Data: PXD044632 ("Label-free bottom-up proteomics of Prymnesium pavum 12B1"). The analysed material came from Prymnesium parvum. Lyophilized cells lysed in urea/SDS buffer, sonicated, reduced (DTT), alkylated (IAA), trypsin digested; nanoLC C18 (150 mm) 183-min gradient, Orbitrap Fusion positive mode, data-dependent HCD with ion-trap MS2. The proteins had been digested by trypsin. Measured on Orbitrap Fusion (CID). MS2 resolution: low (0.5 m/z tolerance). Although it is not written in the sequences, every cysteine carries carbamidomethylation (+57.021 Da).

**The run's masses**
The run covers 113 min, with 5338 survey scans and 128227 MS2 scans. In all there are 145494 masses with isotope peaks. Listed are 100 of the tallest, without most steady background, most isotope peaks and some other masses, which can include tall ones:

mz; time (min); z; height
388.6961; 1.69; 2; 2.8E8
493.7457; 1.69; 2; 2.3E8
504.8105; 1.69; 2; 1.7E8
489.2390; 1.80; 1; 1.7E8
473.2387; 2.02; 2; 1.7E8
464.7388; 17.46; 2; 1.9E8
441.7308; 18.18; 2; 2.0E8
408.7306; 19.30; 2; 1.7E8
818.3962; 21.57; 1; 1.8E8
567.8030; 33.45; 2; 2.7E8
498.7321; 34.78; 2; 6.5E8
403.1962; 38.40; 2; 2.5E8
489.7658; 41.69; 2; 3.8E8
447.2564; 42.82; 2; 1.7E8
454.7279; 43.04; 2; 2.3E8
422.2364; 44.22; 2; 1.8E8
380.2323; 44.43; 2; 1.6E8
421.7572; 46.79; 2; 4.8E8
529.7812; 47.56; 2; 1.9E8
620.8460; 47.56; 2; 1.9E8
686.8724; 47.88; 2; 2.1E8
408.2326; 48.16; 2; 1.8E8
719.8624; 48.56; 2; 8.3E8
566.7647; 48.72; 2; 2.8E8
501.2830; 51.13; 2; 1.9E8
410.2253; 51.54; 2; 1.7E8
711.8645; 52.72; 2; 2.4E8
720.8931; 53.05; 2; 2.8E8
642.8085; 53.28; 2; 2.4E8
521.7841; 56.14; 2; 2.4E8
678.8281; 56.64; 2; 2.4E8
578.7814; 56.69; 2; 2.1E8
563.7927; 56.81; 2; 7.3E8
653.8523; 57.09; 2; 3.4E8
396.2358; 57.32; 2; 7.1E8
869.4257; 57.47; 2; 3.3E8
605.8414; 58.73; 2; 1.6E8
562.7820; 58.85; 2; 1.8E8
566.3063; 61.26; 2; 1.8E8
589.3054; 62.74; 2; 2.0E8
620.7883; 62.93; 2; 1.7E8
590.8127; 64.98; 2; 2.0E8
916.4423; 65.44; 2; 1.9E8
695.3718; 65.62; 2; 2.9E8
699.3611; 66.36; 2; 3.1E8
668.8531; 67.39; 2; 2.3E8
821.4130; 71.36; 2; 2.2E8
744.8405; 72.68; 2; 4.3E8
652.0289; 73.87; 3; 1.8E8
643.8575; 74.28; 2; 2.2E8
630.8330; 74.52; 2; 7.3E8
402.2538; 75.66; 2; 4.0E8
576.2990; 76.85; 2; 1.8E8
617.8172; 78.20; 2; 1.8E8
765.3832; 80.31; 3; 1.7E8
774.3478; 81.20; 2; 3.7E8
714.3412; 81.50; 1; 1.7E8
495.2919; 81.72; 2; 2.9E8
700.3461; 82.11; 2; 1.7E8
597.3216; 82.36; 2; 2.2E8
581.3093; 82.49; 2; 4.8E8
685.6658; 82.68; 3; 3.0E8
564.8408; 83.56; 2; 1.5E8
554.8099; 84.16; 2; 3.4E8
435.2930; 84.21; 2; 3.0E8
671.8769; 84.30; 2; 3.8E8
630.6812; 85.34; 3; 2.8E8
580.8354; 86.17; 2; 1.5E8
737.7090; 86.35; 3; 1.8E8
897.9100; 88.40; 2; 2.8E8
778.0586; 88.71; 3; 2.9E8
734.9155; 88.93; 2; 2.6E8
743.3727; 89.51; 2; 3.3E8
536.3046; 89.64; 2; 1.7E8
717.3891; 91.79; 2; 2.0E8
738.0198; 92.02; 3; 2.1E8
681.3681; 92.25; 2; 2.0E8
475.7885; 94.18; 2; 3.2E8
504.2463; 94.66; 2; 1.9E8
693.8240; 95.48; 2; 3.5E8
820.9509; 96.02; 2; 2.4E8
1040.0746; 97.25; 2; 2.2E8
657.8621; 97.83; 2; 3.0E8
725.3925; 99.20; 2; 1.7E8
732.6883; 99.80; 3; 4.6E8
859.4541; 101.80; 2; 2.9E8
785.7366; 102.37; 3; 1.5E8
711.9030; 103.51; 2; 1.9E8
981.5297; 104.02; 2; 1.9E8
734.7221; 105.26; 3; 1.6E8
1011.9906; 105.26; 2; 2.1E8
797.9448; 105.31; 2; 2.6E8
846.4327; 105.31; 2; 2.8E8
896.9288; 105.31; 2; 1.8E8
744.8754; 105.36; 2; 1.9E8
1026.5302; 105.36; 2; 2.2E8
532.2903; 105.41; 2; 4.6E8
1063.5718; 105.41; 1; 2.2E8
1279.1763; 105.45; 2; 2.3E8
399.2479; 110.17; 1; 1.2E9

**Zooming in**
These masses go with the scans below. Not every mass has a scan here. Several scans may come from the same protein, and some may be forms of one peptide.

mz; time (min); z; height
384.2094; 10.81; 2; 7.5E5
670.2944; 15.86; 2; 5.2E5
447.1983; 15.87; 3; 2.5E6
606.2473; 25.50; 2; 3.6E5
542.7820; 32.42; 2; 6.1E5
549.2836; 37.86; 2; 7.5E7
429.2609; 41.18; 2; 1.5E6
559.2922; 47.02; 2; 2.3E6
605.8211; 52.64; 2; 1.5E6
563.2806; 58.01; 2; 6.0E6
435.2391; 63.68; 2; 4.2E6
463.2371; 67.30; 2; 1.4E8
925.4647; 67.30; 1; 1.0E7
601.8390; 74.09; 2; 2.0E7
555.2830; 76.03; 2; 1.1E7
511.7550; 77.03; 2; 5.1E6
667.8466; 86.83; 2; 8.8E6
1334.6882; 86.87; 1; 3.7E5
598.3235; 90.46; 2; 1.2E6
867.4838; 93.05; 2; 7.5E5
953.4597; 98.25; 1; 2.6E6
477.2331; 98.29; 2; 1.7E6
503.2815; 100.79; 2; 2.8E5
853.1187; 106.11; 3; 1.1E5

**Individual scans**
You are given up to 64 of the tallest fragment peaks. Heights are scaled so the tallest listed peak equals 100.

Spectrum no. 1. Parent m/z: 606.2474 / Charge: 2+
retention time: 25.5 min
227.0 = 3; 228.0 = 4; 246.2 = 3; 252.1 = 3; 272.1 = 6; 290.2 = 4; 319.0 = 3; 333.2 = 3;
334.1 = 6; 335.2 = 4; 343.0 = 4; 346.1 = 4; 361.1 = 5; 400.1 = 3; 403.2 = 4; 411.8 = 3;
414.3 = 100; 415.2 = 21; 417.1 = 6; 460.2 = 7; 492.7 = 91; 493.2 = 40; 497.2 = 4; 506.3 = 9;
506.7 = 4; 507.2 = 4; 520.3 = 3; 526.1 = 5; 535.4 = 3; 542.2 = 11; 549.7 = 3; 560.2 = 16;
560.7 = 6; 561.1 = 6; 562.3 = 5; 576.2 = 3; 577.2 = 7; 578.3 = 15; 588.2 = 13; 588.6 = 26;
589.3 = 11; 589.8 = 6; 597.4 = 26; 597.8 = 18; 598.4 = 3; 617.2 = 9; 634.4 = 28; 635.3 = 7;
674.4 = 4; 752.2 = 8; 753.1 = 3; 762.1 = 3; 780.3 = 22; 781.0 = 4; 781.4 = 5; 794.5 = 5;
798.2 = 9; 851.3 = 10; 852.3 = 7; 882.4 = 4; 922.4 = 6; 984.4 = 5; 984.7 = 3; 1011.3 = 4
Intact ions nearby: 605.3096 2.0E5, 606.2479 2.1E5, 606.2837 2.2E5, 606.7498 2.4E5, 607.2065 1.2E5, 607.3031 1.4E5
Candidates:
- ECAGCGYPAAR (prob. 99%)
From: Ribosomal protein L37 (AB1Y20_012608, A0AB34IKS4)
Explained peaks: 246.2 y2, 414.3 y4, 577.2 y5, 634.4 y6, 851.3 y8, 922.4 y9, 542.2 y10^2, 290.2 b2, 361.1 b3, 578.3 b5, 798.2 b7, 272.1 b2-H2O, 343.0 b3-H2O, 400.1 b4-H2O, 617.2 b6-H2O, 780.3 b7-H2O, 333.2 a3, 560.2 b5-H2O or y5-NH3, 597.4 prec-H2O^2, 415.2 y4 M+1, 852.3 y8 M+1

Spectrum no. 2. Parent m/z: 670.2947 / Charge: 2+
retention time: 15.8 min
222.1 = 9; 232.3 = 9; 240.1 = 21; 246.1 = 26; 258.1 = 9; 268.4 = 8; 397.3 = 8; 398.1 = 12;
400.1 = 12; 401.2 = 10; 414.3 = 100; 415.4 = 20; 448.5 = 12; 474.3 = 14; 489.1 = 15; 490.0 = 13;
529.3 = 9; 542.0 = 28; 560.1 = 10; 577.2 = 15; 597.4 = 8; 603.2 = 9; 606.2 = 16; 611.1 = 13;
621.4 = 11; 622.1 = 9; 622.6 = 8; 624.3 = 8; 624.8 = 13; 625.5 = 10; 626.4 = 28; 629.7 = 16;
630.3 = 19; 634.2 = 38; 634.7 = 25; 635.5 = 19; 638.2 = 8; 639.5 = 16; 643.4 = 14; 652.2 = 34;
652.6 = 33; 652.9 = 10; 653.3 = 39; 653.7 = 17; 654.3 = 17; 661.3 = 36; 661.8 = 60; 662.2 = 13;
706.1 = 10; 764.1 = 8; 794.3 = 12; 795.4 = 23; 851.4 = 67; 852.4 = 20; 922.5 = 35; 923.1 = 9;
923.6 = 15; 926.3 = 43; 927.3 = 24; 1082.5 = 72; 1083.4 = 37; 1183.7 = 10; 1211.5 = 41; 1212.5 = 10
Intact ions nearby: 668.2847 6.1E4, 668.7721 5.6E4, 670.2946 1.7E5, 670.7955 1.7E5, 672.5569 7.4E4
Against scan 1, the neutral mass is about 128.09 Da heavier. The peaks in common include scan 1's y2, y4, y6, y8, y9 and y10^2. Shifted by that mass: scan 1's b3 to 489.1 (b4 here), b7 to 926.3 (b8 here).
Candidates:
- KECAGCGYPAAR (prob. 99%)
From: Ribosomal protein L37 (AB1Y20_012608, A0AB34IKS4)
Explained peaks: 246.1 y2, 414.3 y4, 634.2 y6, 794.3 y7, 851.4 y8, 922.5 y9, 1082.5 y10, 542.0 y10^2, 1211.5 y11, 258.1 b2, 489.1 b4, 926.3 b8, 397.3 y4-NH3, 240.1 b2-H2O, 529.3 b5-NH3, 661.8 prec-H2O^2, 415.4 y4 M+1, 852.4 y8 M+1, 927.3 b8 M+1, 1083.4 y10 M+1, 1212.5 y11 M+1

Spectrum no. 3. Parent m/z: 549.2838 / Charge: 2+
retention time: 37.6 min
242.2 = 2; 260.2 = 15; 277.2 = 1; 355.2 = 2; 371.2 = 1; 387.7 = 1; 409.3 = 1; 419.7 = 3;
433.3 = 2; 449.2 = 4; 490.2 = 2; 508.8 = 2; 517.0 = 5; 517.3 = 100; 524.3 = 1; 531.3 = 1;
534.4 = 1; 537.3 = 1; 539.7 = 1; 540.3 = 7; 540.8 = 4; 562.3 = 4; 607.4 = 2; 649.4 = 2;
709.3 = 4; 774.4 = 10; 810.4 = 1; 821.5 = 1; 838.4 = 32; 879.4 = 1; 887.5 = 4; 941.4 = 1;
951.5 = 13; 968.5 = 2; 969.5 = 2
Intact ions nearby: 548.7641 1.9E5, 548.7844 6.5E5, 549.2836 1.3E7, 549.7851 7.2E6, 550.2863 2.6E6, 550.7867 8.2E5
Candidates:
- RYEIM[Oxidation]EIK (prob. 99%)
From: Uncharacterized protein (AB1Y20_023207, A0AB34JG24)
Explained peaks: 260.2 y2, 449.2 b3, 562.3 b4, 709.3 b5, 355.2 b5^2, 838.4 b6, 419.7 b6^2, 951.5 b7, 540.3 prec-H2O^2

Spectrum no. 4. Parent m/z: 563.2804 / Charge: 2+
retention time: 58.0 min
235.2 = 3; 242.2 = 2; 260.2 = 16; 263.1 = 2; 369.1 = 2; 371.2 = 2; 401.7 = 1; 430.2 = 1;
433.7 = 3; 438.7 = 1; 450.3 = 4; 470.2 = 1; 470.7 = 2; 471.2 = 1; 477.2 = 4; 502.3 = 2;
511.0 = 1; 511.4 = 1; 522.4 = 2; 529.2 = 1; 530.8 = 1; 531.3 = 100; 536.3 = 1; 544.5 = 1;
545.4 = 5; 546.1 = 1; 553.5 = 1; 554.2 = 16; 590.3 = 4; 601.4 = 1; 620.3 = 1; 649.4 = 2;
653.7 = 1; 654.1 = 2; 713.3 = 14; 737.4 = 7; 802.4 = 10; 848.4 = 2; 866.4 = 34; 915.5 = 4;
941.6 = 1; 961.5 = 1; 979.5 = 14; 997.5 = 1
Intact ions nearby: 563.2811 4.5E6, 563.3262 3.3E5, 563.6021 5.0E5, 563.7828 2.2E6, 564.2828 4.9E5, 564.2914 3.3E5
Relative to scan 3, this peptide measures about 27.99 Da heavier. The peaks in common include that scan's y2. Shifted by that mass, divided by the ion's charge: that scan's b3 to 477.2, b4 to 590.3, b5 to 737.4, b6 to 866.4, b6^2 to 433.7.
Candidates:
- [Formyl]-RYEIM[Oxidation]EIK (prob. 85%)
- other (prob. 15%)
From: Uncharacterized protein (AB1Y20_023207, A0AB34JG24)
Explained peaks: 260.2 y2, 649.4 y5, 477.2 b3, 590.3 b4, 737.4 b5, 866.4 b6, 433.7 b6^2, 979.5 b7, 554.2 prec-H2O^2

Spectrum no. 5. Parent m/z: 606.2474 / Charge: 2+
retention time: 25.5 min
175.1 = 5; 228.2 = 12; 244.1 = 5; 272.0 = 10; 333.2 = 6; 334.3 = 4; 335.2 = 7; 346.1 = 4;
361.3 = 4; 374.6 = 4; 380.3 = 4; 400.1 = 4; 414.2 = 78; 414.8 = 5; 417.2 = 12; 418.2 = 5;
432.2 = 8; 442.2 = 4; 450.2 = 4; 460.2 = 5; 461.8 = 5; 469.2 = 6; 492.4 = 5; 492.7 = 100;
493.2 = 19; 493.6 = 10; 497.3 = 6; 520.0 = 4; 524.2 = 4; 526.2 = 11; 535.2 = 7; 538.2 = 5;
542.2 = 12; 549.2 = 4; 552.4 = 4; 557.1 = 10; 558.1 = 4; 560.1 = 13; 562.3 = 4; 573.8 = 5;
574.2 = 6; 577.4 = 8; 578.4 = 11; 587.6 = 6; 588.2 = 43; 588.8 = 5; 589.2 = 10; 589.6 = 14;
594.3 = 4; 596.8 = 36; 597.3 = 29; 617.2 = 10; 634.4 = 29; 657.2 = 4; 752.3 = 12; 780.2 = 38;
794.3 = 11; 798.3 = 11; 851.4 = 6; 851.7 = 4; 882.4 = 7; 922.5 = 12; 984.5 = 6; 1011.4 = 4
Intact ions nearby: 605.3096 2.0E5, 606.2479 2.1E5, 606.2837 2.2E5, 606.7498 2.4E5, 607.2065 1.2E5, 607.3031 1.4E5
The same precursor as scan 1 and at about the same time. Recurring here: scan 1's b5, b7, y4, y5, y6, y8, y9 and y10^2.
Candidates:
- ECAGCGYPAAR (prob. 99%)
From: Ribosomal protein L37 (AB1Y20_012608, A0AB34IKS4)
Explained peaks: 175.1 y1, 414.2 y4, 577.4 y5, 634.4 y6, 794.3 y7, 851.4 y8, 922.5 y9, 461.8 y9^2, 542.2 y10^2, 361.3 b3, 578.4 b5, 798.3 b7, 228.2 y2-H2O, 272.0 b2-H2O, 400.1 b4-H2O, 560.1 b5-H2O, 617.2 b6-H2O, 780.2 b7-H2O, 333.2 a3, 596.8 prec-H2O^2

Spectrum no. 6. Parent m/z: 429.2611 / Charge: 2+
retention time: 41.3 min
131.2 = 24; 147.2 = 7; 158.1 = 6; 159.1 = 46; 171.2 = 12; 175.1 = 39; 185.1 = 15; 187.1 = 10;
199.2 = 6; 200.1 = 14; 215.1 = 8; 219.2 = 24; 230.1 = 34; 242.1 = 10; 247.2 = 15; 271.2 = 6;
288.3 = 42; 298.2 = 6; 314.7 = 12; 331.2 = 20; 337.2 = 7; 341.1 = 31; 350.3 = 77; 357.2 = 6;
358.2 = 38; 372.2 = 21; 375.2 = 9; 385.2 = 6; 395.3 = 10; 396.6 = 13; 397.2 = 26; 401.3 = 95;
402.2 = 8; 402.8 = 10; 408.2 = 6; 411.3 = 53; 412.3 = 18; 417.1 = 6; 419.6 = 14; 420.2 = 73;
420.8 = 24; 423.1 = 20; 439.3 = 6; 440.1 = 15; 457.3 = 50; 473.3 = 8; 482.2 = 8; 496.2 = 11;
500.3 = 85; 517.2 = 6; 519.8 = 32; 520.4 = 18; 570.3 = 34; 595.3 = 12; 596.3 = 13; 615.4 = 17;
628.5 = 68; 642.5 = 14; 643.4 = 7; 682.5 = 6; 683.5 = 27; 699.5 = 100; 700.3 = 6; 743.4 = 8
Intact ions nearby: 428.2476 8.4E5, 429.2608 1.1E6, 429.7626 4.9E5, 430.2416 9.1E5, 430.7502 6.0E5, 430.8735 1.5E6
Candidates:
- SAAQVILR (prob. 95%)
From: Aldehyde reductase (AB1Y20_022684, A0AB34JGK0)
Explained peaks: 175.1 y1, 288.3 y2, 401.3 y3, 500.3 y4, 628.5 y5, 314.7 y5^2, 699.5 y6, 350.3 y6^2, 159.1 b2, 230.1 b3, 358.2 b4, 457.3 b5, 570.3 b6, 683.5 b7, 158.1 y1-NH3, 271.2 y2-NH3, 682.5 y6-NH3, 439.3 b5-H2O, 440.1 b5-NH3, 131.2 a2, 420.2 prec-H2O^2, 402.2 y3 M+1

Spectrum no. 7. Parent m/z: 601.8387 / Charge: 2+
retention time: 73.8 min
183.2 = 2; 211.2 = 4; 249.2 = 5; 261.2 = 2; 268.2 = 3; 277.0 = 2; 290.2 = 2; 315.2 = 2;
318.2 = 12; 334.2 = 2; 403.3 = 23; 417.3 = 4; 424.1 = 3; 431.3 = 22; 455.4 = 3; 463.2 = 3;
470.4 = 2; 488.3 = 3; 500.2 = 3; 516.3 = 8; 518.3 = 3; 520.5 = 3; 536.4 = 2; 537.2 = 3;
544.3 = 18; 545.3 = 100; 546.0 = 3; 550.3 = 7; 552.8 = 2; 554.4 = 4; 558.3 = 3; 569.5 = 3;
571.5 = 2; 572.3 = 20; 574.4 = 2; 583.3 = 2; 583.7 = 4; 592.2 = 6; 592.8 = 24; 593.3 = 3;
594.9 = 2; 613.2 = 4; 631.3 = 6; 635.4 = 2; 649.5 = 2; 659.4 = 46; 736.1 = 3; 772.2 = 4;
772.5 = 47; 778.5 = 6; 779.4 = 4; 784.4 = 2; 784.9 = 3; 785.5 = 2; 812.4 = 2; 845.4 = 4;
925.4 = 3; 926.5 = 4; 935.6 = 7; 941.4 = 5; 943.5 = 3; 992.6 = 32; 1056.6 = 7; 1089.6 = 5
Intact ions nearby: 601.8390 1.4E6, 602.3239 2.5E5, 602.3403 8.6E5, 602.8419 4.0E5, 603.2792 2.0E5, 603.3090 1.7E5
Candidates:
- LPGYLSPSAGLK (prob. 99%)
From: a variant or close relative of Uncharacterized protein (AB1Y20_023207, A0AB34JG24)
Explained peaks: 572.3 y6, 659.4 y7, 772.5 y8, 935.6 y9, 992.6 y10, 1089.6 y11, 545.3 y11^2, 211.2 b2, 268.2 b3, 431.3 b4, 544.3 b5, 631.3 b6, 943.5 b10, 1056.6 b11, 554.4 y6-H2O, 925.4 b10-H2O, 183.2 a2, 403.3 a4, 516.3 a5, 592.8 prec-H2O^2

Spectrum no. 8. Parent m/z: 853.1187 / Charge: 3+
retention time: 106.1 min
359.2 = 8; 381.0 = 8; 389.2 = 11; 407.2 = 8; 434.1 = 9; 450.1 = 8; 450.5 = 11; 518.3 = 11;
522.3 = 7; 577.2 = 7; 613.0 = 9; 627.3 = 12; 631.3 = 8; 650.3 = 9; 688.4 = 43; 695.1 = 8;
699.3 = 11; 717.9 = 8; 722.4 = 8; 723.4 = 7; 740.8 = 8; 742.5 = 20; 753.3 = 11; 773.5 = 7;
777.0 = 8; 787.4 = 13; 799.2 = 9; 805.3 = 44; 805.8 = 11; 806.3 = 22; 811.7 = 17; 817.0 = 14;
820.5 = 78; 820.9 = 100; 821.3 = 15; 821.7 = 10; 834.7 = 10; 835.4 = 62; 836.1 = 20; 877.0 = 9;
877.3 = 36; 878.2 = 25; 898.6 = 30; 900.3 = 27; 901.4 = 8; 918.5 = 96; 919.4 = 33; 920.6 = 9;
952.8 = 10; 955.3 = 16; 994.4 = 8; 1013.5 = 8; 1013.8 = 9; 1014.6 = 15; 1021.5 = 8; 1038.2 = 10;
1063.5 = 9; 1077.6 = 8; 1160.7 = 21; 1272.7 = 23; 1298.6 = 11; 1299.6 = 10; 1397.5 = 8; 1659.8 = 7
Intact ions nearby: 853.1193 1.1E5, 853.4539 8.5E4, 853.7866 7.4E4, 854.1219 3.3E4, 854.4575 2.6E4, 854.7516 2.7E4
Candidates:
- FSEGDIGVLPPLGVYDPLGLIETR (prob. 90%)
From: a variant or close relative of Uncharacterized protein (AB1Y20_023207, A0AB34JG24)
Explained peaks: 518.3 y4, 688.4 y6, 898.6 y8, 450.1 y8^2, 1013.5 y9, 820.9 y15^2, 877.3 y16^2, 805.3 b8, 918.5 b9, 1659.8 b16, 811.7 y15-H2O^2, 787.4 b8-H2O, 900.3 b9-H2O, 631.3 y5 or b6-H2O, 955.3 y18^2 or b19-H2O^2, 901.4 b9-H2O M+1, 919.4 b9 M+1

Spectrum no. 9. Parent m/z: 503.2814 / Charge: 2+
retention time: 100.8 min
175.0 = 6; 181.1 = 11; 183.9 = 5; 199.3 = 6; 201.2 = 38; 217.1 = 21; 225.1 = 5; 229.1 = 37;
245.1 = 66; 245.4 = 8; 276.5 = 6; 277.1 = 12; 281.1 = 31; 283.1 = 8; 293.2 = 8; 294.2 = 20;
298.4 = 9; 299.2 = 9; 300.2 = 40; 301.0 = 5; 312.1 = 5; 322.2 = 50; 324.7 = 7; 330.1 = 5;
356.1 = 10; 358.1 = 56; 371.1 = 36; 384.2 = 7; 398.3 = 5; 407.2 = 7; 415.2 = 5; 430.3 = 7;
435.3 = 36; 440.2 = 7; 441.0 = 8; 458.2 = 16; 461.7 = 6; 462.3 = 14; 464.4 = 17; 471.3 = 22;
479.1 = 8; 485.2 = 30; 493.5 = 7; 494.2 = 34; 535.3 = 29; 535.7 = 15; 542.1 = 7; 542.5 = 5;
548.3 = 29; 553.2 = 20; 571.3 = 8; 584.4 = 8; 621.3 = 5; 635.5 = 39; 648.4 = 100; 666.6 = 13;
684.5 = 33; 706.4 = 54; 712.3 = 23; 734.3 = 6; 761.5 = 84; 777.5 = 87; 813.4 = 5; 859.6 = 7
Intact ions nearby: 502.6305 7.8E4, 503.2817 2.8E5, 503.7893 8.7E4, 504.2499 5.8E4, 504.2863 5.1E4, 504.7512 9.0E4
Candidates:
- DEILAGIFK (prob. 99%)
From: ORC1/DEAH AAA+ ATPase domain-containing protein (AB1Y20_023077, A0AB34JF74)
Explained peaks: 294.2 y2, 407.2 y3, 464.4 y4, 535.3 y5, 648.4 y6, 324.7 y6^2, 761.5 y7, 245.1 b2, 358.1 b3, 471.3 b4, 712.3 b7, 859.6 b8, 277.1 y2-NH3, 217.1 a2, 330.1 a3, 571.3 a6, 494.2 prec-H2O^2

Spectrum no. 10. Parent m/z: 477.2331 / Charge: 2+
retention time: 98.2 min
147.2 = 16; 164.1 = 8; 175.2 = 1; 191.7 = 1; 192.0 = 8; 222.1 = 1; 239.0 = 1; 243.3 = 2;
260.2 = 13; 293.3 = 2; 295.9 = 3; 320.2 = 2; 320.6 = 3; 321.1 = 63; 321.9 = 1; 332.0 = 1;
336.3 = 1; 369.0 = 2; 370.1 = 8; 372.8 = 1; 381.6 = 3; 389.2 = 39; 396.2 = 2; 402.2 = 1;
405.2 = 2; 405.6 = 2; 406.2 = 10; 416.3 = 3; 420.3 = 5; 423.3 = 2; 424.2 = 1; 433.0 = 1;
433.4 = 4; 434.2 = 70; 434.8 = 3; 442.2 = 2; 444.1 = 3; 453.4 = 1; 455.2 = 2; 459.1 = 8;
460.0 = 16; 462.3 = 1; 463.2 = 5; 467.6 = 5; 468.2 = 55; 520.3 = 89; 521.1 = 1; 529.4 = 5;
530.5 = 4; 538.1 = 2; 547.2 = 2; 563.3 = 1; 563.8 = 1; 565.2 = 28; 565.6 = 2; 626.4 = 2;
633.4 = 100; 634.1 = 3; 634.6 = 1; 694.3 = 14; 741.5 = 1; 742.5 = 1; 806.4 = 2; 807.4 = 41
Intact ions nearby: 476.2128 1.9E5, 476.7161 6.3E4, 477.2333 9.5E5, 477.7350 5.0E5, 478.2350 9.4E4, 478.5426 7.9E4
Compared with scan 4, the neutral mass is about 172.09 Da lighter. Shared peaks include that scan's y2. Moved by the same mass: that scan's b5 to 565.2 (b4 here), b6 to 694.3 (b5 here), b7 to 807.4 (b6 here).
Candidates:
- [Formyl]-YEIMEIK (prob. 90%)
From: Uncharacterized protein (AB1Y20_023207, A0AB34JG24)
Explained peaks: 147.2 y1, 260.2 y2, 389.2 y3, 520.3 y4, 633.4 y5, 381.6 y6^2, 192.0 b1, 321.1 b2, 434.2 b3, 565.2 b4, 694.3 b5, 807.4 b6, 416.3 b3-H2O, 164.1 a1, 406.2 a3, 468.2 prec-H2O^2

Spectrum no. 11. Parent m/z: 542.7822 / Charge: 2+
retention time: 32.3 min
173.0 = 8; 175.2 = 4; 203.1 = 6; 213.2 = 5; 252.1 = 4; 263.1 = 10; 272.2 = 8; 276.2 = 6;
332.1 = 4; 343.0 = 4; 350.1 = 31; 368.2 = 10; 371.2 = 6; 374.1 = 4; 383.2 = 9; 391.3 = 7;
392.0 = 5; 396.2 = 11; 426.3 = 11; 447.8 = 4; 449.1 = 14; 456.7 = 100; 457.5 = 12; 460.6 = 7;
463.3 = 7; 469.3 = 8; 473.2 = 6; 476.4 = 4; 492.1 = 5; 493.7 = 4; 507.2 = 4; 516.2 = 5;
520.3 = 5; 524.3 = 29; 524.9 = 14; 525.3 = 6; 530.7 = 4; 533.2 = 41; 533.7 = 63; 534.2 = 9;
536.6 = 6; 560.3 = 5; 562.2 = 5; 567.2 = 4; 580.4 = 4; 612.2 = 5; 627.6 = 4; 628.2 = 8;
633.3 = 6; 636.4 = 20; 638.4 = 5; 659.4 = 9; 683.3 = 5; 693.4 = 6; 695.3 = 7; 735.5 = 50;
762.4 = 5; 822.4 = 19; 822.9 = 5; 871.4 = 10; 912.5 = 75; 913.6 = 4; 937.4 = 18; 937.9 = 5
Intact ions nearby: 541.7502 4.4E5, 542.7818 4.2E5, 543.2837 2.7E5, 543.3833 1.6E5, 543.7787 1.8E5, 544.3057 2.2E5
Candidates:
- TAPRPIVSDE (prob. 99%)
From: Bestrophin homolog (AB1Y20_010228, A0AB34K3V9)
Explained peaks: 263.1 y2, 350.1 y3, 449.1 y4, 562.2 y5, 659.4 y6, 912.5 y8, 456.7 y8^2, 173.0 b2, 426.3 b4, 636.4 b6, 735.5 b7, 368.2 b7^2, 822.4 b8, 937.4 b9, 332.1 y3-H2O, 252.1 b3-H2O, 533.7 prec-H2O^2, 913.6 y8 M+1

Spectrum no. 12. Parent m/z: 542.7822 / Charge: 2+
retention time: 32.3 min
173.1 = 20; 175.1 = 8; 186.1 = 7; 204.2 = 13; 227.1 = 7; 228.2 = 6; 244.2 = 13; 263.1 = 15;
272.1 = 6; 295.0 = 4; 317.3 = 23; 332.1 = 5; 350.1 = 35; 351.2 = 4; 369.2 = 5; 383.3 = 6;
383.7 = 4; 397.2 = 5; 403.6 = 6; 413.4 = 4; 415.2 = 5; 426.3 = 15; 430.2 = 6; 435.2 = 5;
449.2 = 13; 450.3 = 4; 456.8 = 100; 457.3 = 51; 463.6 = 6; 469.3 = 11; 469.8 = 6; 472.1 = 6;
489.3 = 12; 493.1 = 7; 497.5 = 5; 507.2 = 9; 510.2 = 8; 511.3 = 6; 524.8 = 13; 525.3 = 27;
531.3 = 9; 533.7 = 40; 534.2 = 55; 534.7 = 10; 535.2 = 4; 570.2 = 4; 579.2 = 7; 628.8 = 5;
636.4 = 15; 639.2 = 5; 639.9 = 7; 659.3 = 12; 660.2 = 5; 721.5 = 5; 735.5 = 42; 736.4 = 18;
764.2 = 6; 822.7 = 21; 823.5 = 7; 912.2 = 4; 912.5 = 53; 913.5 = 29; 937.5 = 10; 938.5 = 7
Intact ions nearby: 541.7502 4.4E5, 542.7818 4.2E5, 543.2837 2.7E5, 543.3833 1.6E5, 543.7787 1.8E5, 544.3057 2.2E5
The same precursor as scan 11 and at about the same time. Shared peaks include that scan's b7, b9, y2, y3, y4, y6, y8 and y8^2.
Candidates:
- TAPRPIVSDE (prob. 99%)
From: Bestrophin homolog (AB1Y20_010228, A0AB34K3V9)
Explained peaks: 263.1 y2, 350.1 y3, 449.2 y4, 659.3 y6, 912.5 y8, 456.8 y8^2, 173.1 b2, 426.3 b4, 636.4 b6, 735.5 b7, 937.5 b9, 469.3 b9^2, 332.1 y3-H2O, 534.2 prec-H2O^2, 351.2 y3 M+1, 450.3 y4 M+1, 660.2 y6 M+1, 736.4 b7 M+1, 913.5 y8 M+1, 938.5 b9 M+1

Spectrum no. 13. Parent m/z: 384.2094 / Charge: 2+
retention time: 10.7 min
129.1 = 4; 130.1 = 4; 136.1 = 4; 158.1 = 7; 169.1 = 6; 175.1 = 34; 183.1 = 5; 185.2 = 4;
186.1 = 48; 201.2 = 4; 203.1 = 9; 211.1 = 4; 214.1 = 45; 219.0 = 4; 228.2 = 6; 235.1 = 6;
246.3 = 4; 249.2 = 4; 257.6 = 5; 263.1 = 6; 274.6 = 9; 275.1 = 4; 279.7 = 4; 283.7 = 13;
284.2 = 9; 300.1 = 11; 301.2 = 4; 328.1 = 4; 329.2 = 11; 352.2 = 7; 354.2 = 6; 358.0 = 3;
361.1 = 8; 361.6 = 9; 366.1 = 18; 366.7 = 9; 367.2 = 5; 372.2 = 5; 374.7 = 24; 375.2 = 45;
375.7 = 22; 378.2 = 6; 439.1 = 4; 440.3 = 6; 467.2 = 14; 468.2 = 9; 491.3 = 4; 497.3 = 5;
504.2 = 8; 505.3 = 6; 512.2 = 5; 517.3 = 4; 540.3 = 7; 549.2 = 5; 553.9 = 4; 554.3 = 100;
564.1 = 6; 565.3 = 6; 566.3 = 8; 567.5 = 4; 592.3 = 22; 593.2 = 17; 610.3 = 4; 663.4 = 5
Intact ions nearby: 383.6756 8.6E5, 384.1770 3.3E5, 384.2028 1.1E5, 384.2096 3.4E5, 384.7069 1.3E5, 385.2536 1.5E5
Candidates: no reliable match

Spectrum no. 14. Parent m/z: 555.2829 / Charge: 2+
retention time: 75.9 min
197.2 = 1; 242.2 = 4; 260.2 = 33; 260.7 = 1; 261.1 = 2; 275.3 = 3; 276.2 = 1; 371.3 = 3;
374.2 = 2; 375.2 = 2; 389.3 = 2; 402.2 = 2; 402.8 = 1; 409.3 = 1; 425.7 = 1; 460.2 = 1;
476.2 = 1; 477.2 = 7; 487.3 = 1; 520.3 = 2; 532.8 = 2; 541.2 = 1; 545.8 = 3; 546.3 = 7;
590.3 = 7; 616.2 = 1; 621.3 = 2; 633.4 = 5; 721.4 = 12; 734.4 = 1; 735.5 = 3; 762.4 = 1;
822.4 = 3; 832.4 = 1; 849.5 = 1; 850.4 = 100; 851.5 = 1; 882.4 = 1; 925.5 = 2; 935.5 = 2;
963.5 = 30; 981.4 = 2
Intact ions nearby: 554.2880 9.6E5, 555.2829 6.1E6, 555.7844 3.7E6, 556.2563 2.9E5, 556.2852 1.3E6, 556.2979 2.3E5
Against scan 4, this peptide measures about 15.99 Da lighter. The peaks in common include scan 4's b3, b4 and y2. Moved by the same mass: scan 4's b5 to 721.4, b6 to 850.4, b7 to 963.5, y5 to 633.4.
Candidates:
- [Formyl]-RYEIMEIK (prob. 90%)
From: Uncharacterized protein (AB1Y20_023207, A0AB34JG24)
Explained peaks: 260.2 y2, 389.3 y3, 520.3 y4, 633.4 y5, 477.2 b3, 590.3 b4, 721.4 b5, 850.4 b6, 963.5 b7, 242.2 y2-H2O, 371.3 y3-H2O, 822.4 a6, 935.5 a7, 546.3 prec-H2O^2, 851.5 b6 M+1

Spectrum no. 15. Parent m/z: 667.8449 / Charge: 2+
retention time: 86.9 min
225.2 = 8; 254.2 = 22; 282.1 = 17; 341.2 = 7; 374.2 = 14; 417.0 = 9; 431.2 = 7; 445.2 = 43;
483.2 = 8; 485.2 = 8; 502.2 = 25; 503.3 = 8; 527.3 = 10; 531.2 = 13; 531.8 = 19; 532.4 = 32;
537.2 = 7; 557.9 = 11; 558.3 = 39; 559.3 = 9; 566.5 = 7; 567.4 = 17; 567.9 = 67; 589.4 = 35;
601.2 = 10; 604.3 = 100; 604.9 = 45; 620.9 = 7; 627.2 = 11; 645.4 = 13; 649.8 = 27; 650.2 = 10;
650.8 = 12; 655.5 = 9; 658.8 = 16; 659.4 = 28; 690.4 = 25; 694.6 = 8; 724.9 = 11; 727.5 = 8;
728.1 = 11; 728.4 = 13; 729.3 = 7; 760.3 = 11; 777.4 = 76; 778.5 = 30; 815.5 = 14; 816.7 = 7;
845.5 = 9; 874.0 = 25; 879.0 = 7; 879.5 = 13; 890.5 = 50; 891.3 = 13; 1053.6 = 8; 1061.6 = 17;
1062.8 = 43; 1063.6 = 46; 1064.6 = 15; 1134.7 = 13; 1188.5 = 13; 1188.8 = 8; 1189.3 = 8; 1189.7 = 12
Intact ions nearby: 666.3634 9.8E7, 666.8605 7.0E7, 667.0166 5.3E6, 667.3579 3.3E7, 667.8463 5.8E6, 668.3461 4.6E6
Candidates:
- [Formyl]-VPGYLSTSQNLK (prob. 90%)
From: Uncharacterized protein (AB1Y20_023207, A0AB34JG24)
Explained peaks: 374.2 y3, 502.2 y4, 589.4 y5, 690.4 y6, 777.4 y7, 890.5 y8, 1053.6 y9, 527.3 y9^2, 604.3 y11^2, 225.2 b2, 282.1 b3, 445.2 b4, 558.3 b5, 645.4 b6, 1188.5 b11, 728.4 b7-H2O, 254.2 a3, 658.8 prec-H2O^2, 503.3 y4 M+1, 559.3 b5 M+1, 729.3 b7-H2O M+1, 778.5 y7 M+1

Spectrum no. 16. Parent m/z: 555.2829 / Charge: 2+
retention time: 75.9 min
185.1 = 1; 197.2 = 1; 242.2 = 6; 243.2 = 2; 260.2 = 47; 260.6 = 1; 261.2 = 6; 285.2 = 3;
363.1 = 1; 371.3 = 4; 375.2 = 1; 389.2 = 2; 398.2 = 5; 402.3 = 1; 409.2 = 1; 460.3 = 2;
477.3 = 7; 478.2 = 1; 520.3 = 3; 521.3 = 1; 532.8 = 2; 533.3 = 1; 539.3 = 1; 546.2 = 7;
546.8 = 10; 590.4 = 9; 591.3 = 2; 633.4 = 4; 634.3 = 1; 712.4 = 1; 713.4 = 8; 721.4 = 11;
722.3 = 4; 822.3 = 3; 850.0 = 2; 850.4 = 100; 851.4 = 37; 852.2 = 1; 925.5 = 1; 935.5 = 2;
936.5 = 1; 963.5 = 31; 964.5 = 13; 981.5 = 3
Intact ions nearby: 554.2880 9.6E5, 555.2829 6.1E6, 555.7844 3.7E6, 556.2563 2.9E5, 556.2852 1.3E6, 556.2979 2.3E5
The same precursor as scan 14 and at about the same time. The peaks in common include that scan's b4, b5, b6, b7, y2, y3, y4 and y5.
Candidates:
- [Formyl]-RYEIMEIK (prob. 85%)
- other (prob. 15%)
From: Uncharacterized protein (AB1Y20_023207, A0AB34JG24)
Explained peaks: 260.2 y2, 389.2 y3, 520.3 y4, 633.4 y5, 477.3 b3, 590.4 b4, 721.4 b5, 850.4 b6, 963.5 b7, 242.2 y2-H2O, 371.3 y3-H2O, 822.3 a6, 546.2 prec-H2O^2, 478.2 b3 M+1, 521.3 y4 M+1, 591.3 b4 M+1, 634.3 y5 M+1, 722.3 b5 M+1, 851.4 b6 M+1, 964.5 b7 M+1

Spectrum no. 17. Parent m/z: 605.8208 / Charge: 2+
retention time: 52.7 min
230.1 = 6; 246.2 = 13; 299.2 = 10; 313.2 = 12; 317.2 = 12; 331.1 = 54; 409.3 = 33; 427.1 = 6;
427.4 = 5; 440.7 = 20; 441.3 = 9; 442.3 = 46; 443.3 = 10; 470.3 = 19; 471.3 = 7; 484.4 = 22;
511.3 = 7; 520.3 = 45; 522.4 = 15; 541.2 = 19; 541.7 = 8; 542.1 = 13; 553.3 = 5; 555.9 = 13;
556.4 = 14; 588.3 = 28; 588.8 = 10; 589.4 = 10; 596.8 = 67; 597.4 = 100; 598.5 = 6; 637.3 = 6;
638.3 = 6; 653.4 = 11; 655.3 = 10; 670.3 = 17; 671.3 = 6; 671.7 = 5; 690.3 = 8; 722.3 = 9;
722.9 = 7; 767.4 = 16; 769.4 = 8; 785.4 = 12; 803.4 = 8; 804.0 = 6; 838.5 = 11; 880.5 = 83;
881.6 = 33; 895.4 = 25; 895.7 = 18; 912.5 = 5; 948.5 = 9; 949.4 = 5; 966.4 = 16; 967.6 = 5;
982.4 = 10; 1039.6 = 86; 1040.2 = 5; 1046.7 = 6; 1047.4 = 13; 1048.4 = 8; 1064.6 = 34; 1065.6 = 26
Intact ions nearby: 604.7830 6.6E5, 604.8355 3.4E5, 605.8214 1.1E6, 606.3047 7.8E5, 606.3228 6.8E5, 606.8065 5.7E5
Candidates:
- GADSPLNNPVVK (prob. 99%)
From: Aldehyde reductase (AB1Y20_022684, A0AB34JGK0)
Explained peaks: 246.2 y2, 442.3 y4, 556.4 y5, 670.3 y6, 880.5 y8, 440.7 y8^2, 484.4 y9^2, 331.1 b4, 541.2 b6, 655.3 b7, 769.4 b8, 1064.6 b11, 313.2 b4-H2O, 637.3 b7-H2O, 638.3 b7-NH3, 948.5 b10-NH3, 1046.7 b11-H2O, 1047.4 b11-NH3, 596.8 prec-H2O^2, 443.3 y4 M+1, 671.3 y6 M+1, 881.6 y8 M+1, 949.4 b10-NH3 M+1, 1048.4 b11-NH3 M+1

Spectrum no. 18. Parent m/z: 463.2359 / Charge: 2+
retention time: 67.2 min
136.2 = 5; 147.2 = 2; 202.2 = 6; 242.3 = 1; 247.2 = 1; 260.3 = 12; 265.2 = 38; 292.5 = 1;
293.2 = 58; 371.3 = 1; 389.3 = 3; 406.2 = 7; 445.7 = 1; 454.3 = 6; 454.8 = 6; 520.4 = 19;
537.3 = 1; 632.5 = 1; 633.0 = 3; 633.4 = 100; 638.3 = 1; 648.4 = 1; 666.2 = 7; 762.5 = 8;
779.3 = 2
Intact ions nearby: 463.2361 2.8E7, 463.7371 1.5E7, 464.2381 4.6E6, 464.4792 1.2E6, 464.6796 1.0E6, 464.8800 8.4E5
Against scan 10, the neutral mass is about 27.99 Da lighter. Shared peaks include that scan's y1, y2, y3, y4 and y5. Moved by the same mass: scan 10's b2 to 293.2, b3 to 406.2, b4 to 537.3, b5 to 666.2.
Candidates:
- YEIMEIK (prob. 99%)
From: Uncharacterized protein (AB1Y20_023207, A0AB34JG24)
Explained peaks: 147.2 y1, 260.3 y2, 389.3 y3, 520.4 y4, 633.4 y5, 762.5 y6, 293.2 b2, 406.2 b3, 537.3 b4, 666.2 b5, 648.4 b5-H2O, 265.2 a2, 454.3 prec-H2O^2

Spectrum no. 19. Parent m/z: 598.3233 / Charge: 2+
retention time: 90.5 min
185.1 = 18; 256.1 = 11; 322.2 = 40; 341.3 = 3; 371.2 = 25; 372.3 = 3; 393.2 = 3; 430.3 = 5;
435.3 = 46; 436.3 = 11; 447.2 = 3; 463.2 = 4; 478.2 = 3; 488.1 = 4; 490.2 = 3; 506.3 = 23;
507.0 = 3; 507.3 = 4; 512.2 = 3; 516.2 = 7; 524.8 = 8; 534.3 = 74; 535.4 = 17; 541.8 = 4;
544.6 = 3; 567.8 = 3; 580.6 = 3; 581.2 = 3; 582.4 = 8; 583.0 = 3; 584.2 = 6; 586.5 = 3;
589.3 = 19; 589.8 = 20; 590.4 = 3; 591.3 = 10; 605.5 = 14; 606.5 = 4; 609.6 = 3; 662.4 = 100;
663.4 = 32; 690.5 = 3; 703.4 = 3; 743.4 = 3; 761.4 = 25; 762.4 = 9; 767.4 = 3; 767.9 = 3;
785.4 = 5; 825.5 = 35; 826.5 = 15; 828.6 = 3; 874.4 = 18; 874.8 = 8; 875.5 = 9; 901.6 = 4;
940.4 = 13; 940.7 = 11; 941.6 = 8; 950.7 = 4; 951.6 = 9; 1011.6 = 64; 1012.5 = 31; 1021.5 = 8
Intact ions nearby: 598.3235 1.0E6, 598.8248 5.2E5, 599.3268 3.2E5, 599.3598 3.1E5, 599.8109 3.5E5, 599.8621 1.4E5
Candidates:
- LAADYGAVLFR (prob. 99%)
From: Aldehyde reductase (AB1Y20_022684, A0AB34JGK0)
Explained peaks: 322.2 y2, 435.3 y3, 605.5 y5, 662.4 y6, 825.5 y7, 940.4 y8, 1011.6 y9, 541.8 y10^2, 185.1 b2, 256.1 b3, 371.2 b4, 591.3 b6, 761.4 b8, 874.4 b9, 1021.5 b10, 516.2 b5-H2O, 743.4 b8-H2O, 506.3 y9^2 or a5, 534.3 b5 or y4, 589.3 prec-H2O^2, 372.3 b4 M+1, 436.3 y3 M+1, 606.5 y5 M+1, 663.4 y6 M+1, 762.4 b8 M+1, 826.5 y7 M+1, 1012.5 y9 M+1

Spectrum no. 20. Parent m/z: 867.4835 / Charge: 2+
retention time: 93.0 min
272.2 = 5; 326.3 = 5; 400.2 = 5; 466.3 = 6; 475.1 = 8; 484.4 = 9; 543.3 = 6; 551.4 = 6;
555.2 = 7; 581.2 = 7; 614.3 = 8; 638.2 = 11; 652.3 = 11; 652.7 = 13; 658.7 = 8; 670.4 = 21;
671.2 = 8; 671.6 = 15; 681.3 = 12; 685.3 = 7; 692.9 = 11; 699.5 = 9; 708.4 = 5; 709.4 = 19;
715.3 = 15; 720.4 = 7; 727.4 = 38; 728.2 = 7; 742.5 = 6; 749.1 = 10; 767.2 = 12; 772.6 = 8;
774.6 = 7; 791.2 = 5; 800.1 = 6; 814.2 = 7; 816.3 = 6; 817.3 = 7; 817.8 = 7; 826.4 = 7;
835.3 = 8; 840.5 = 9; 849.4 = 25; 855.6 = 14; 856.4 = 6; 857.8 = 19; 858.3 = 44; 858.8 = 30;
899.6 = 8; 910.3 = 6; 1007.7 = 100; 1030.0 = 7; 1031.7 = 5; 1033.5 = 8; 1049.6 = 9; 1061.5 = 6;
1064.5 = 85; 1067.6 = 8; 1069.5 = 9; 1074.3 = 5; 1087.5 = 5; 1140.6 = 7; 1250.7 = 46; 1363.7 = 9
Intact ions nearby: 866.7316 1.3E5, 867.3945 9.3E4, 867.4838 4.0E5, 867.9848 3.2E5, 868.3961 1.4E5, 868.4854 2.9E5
Candidates:
- VLASLWGPPAAPVAASAR (prob. 99%)
From: Aldehyde reductase (AB1Y20_022684, A0AB34JGK0)
Explained peaks: 742.5 y8, 1007.7 y11, 1064.5 y12, 1250.7 y13, 1363.7 y14, 484.4 b5, 670.4 b6, 727.4 b7, 466.3 b5-H2O, 652.3 b6-H2O, 709.4 b7-H2O, 699.5 a7, 858.3 prec-H2O^2

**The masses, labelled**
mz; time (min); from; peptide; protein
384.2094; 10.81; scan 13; not assigned; -
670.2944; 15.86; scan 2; KECAGCGYPAAR; Ribosomal protein L37 (A0AB34IKS4)
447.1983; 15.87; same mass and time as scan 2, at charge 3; KECAGCGYPAAR; Ribosomal protein L37 (A0AB34IKS4)
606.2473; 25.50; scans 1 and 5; ECAGCGYPAAR; Ribosomal protein L37 (A0AB34IKS4)
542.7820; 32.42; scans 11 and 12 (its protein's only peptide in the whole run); TAPRPIVSDE; Bestrophin homolog (A0AB34K3V9) (rests on one peptide)
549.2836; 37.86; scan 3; RYEIM[Oxidation]EIK; Uncharacterized protein (A0AB34JG24)
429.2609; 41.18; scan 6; SAAQVILR; Aldehyde reductase (A0AB34JGK0)
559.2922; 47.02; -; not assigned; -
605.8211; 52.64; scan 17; GADSPLNNPVVK; Aldehyde reductase (A0AB34JGK0)
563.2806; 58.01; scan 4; [Formyl]-RYEIM[Oxidation]EIK; Uncharacterized protein (A0AB34JG24)
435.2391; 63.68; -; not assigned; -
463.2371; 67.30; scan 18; YEIMEIK; Uncharacterized protein (A0AB34JG24)
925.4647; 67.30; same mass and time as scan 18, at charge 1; YEIMEIK; Uncharacterized protein (A0AB34JG24)
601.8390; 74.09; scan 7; LPGYLSPSAGLK; a variant or close relative of Uncharacterized protein (A0AB34JG24)
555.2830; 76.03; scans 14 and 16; [Formyl]-RYEIMEIK; Uncharacterized protein (A0AB34JG24)
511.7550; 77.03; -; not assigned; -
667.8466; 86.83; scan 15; [Formyl]-VPGYLSTSQNLK; Uncharacterized protein (A0AB34JG24)
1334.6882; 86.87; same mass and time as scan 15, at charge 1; [Formyl]-VPGYLSTSQNLK; Uncharacterized protein (A0AB34JG24)
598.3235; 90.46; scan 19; LAADYGAVLFR; Aldehyde reductase (A0AB34JGK0)
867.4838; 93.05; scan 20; VLASLWGPPAAPVAASAR; Aldehyde reductase (A0AB34JGK0)
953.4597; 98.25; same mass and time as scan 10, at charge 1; [Formyl]-YEIMEIK; Uncharacterized protein (A0AB34JG24)
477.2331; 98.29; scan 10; [Formyl]-YEIMEIK; Uncharacterized protein (A0AB34JG24)
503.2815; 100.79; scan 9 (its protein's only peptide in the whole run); DEILAGIFK; ORC1/DEAH AAA+ ATPase domain-containing protein (A0AB34JF74) (rests on one peptide)
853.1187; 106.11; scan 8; FSEGDIGVLPPLGVYDPLGLIETR; a variant or close relative of Uncharacterized protein (A0AB34JG24)

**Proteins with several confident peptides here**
- Scans 1, 2 and 5: 2 peptides of Ribosomal protein L37 (AB1Y20_012608, A0AB34IKS4). These scans cover residues 31-42 of its 92 residues.
- Scans 3, 4, 7, 8, 10, 14, 15, 16 and 18: 5 peptides of Uncharacterized protein (AB1Y20_023207, A0AB34JG24) or of its close relatives.
- Scans 6, 17, 19 and 20: 4 peptides of Aldehyde reductase (AB1Y20_022684, A0AB34JGK0). These scans cover residues 90-100, 360-377, 641-652 and 661-668 of its 732 residues.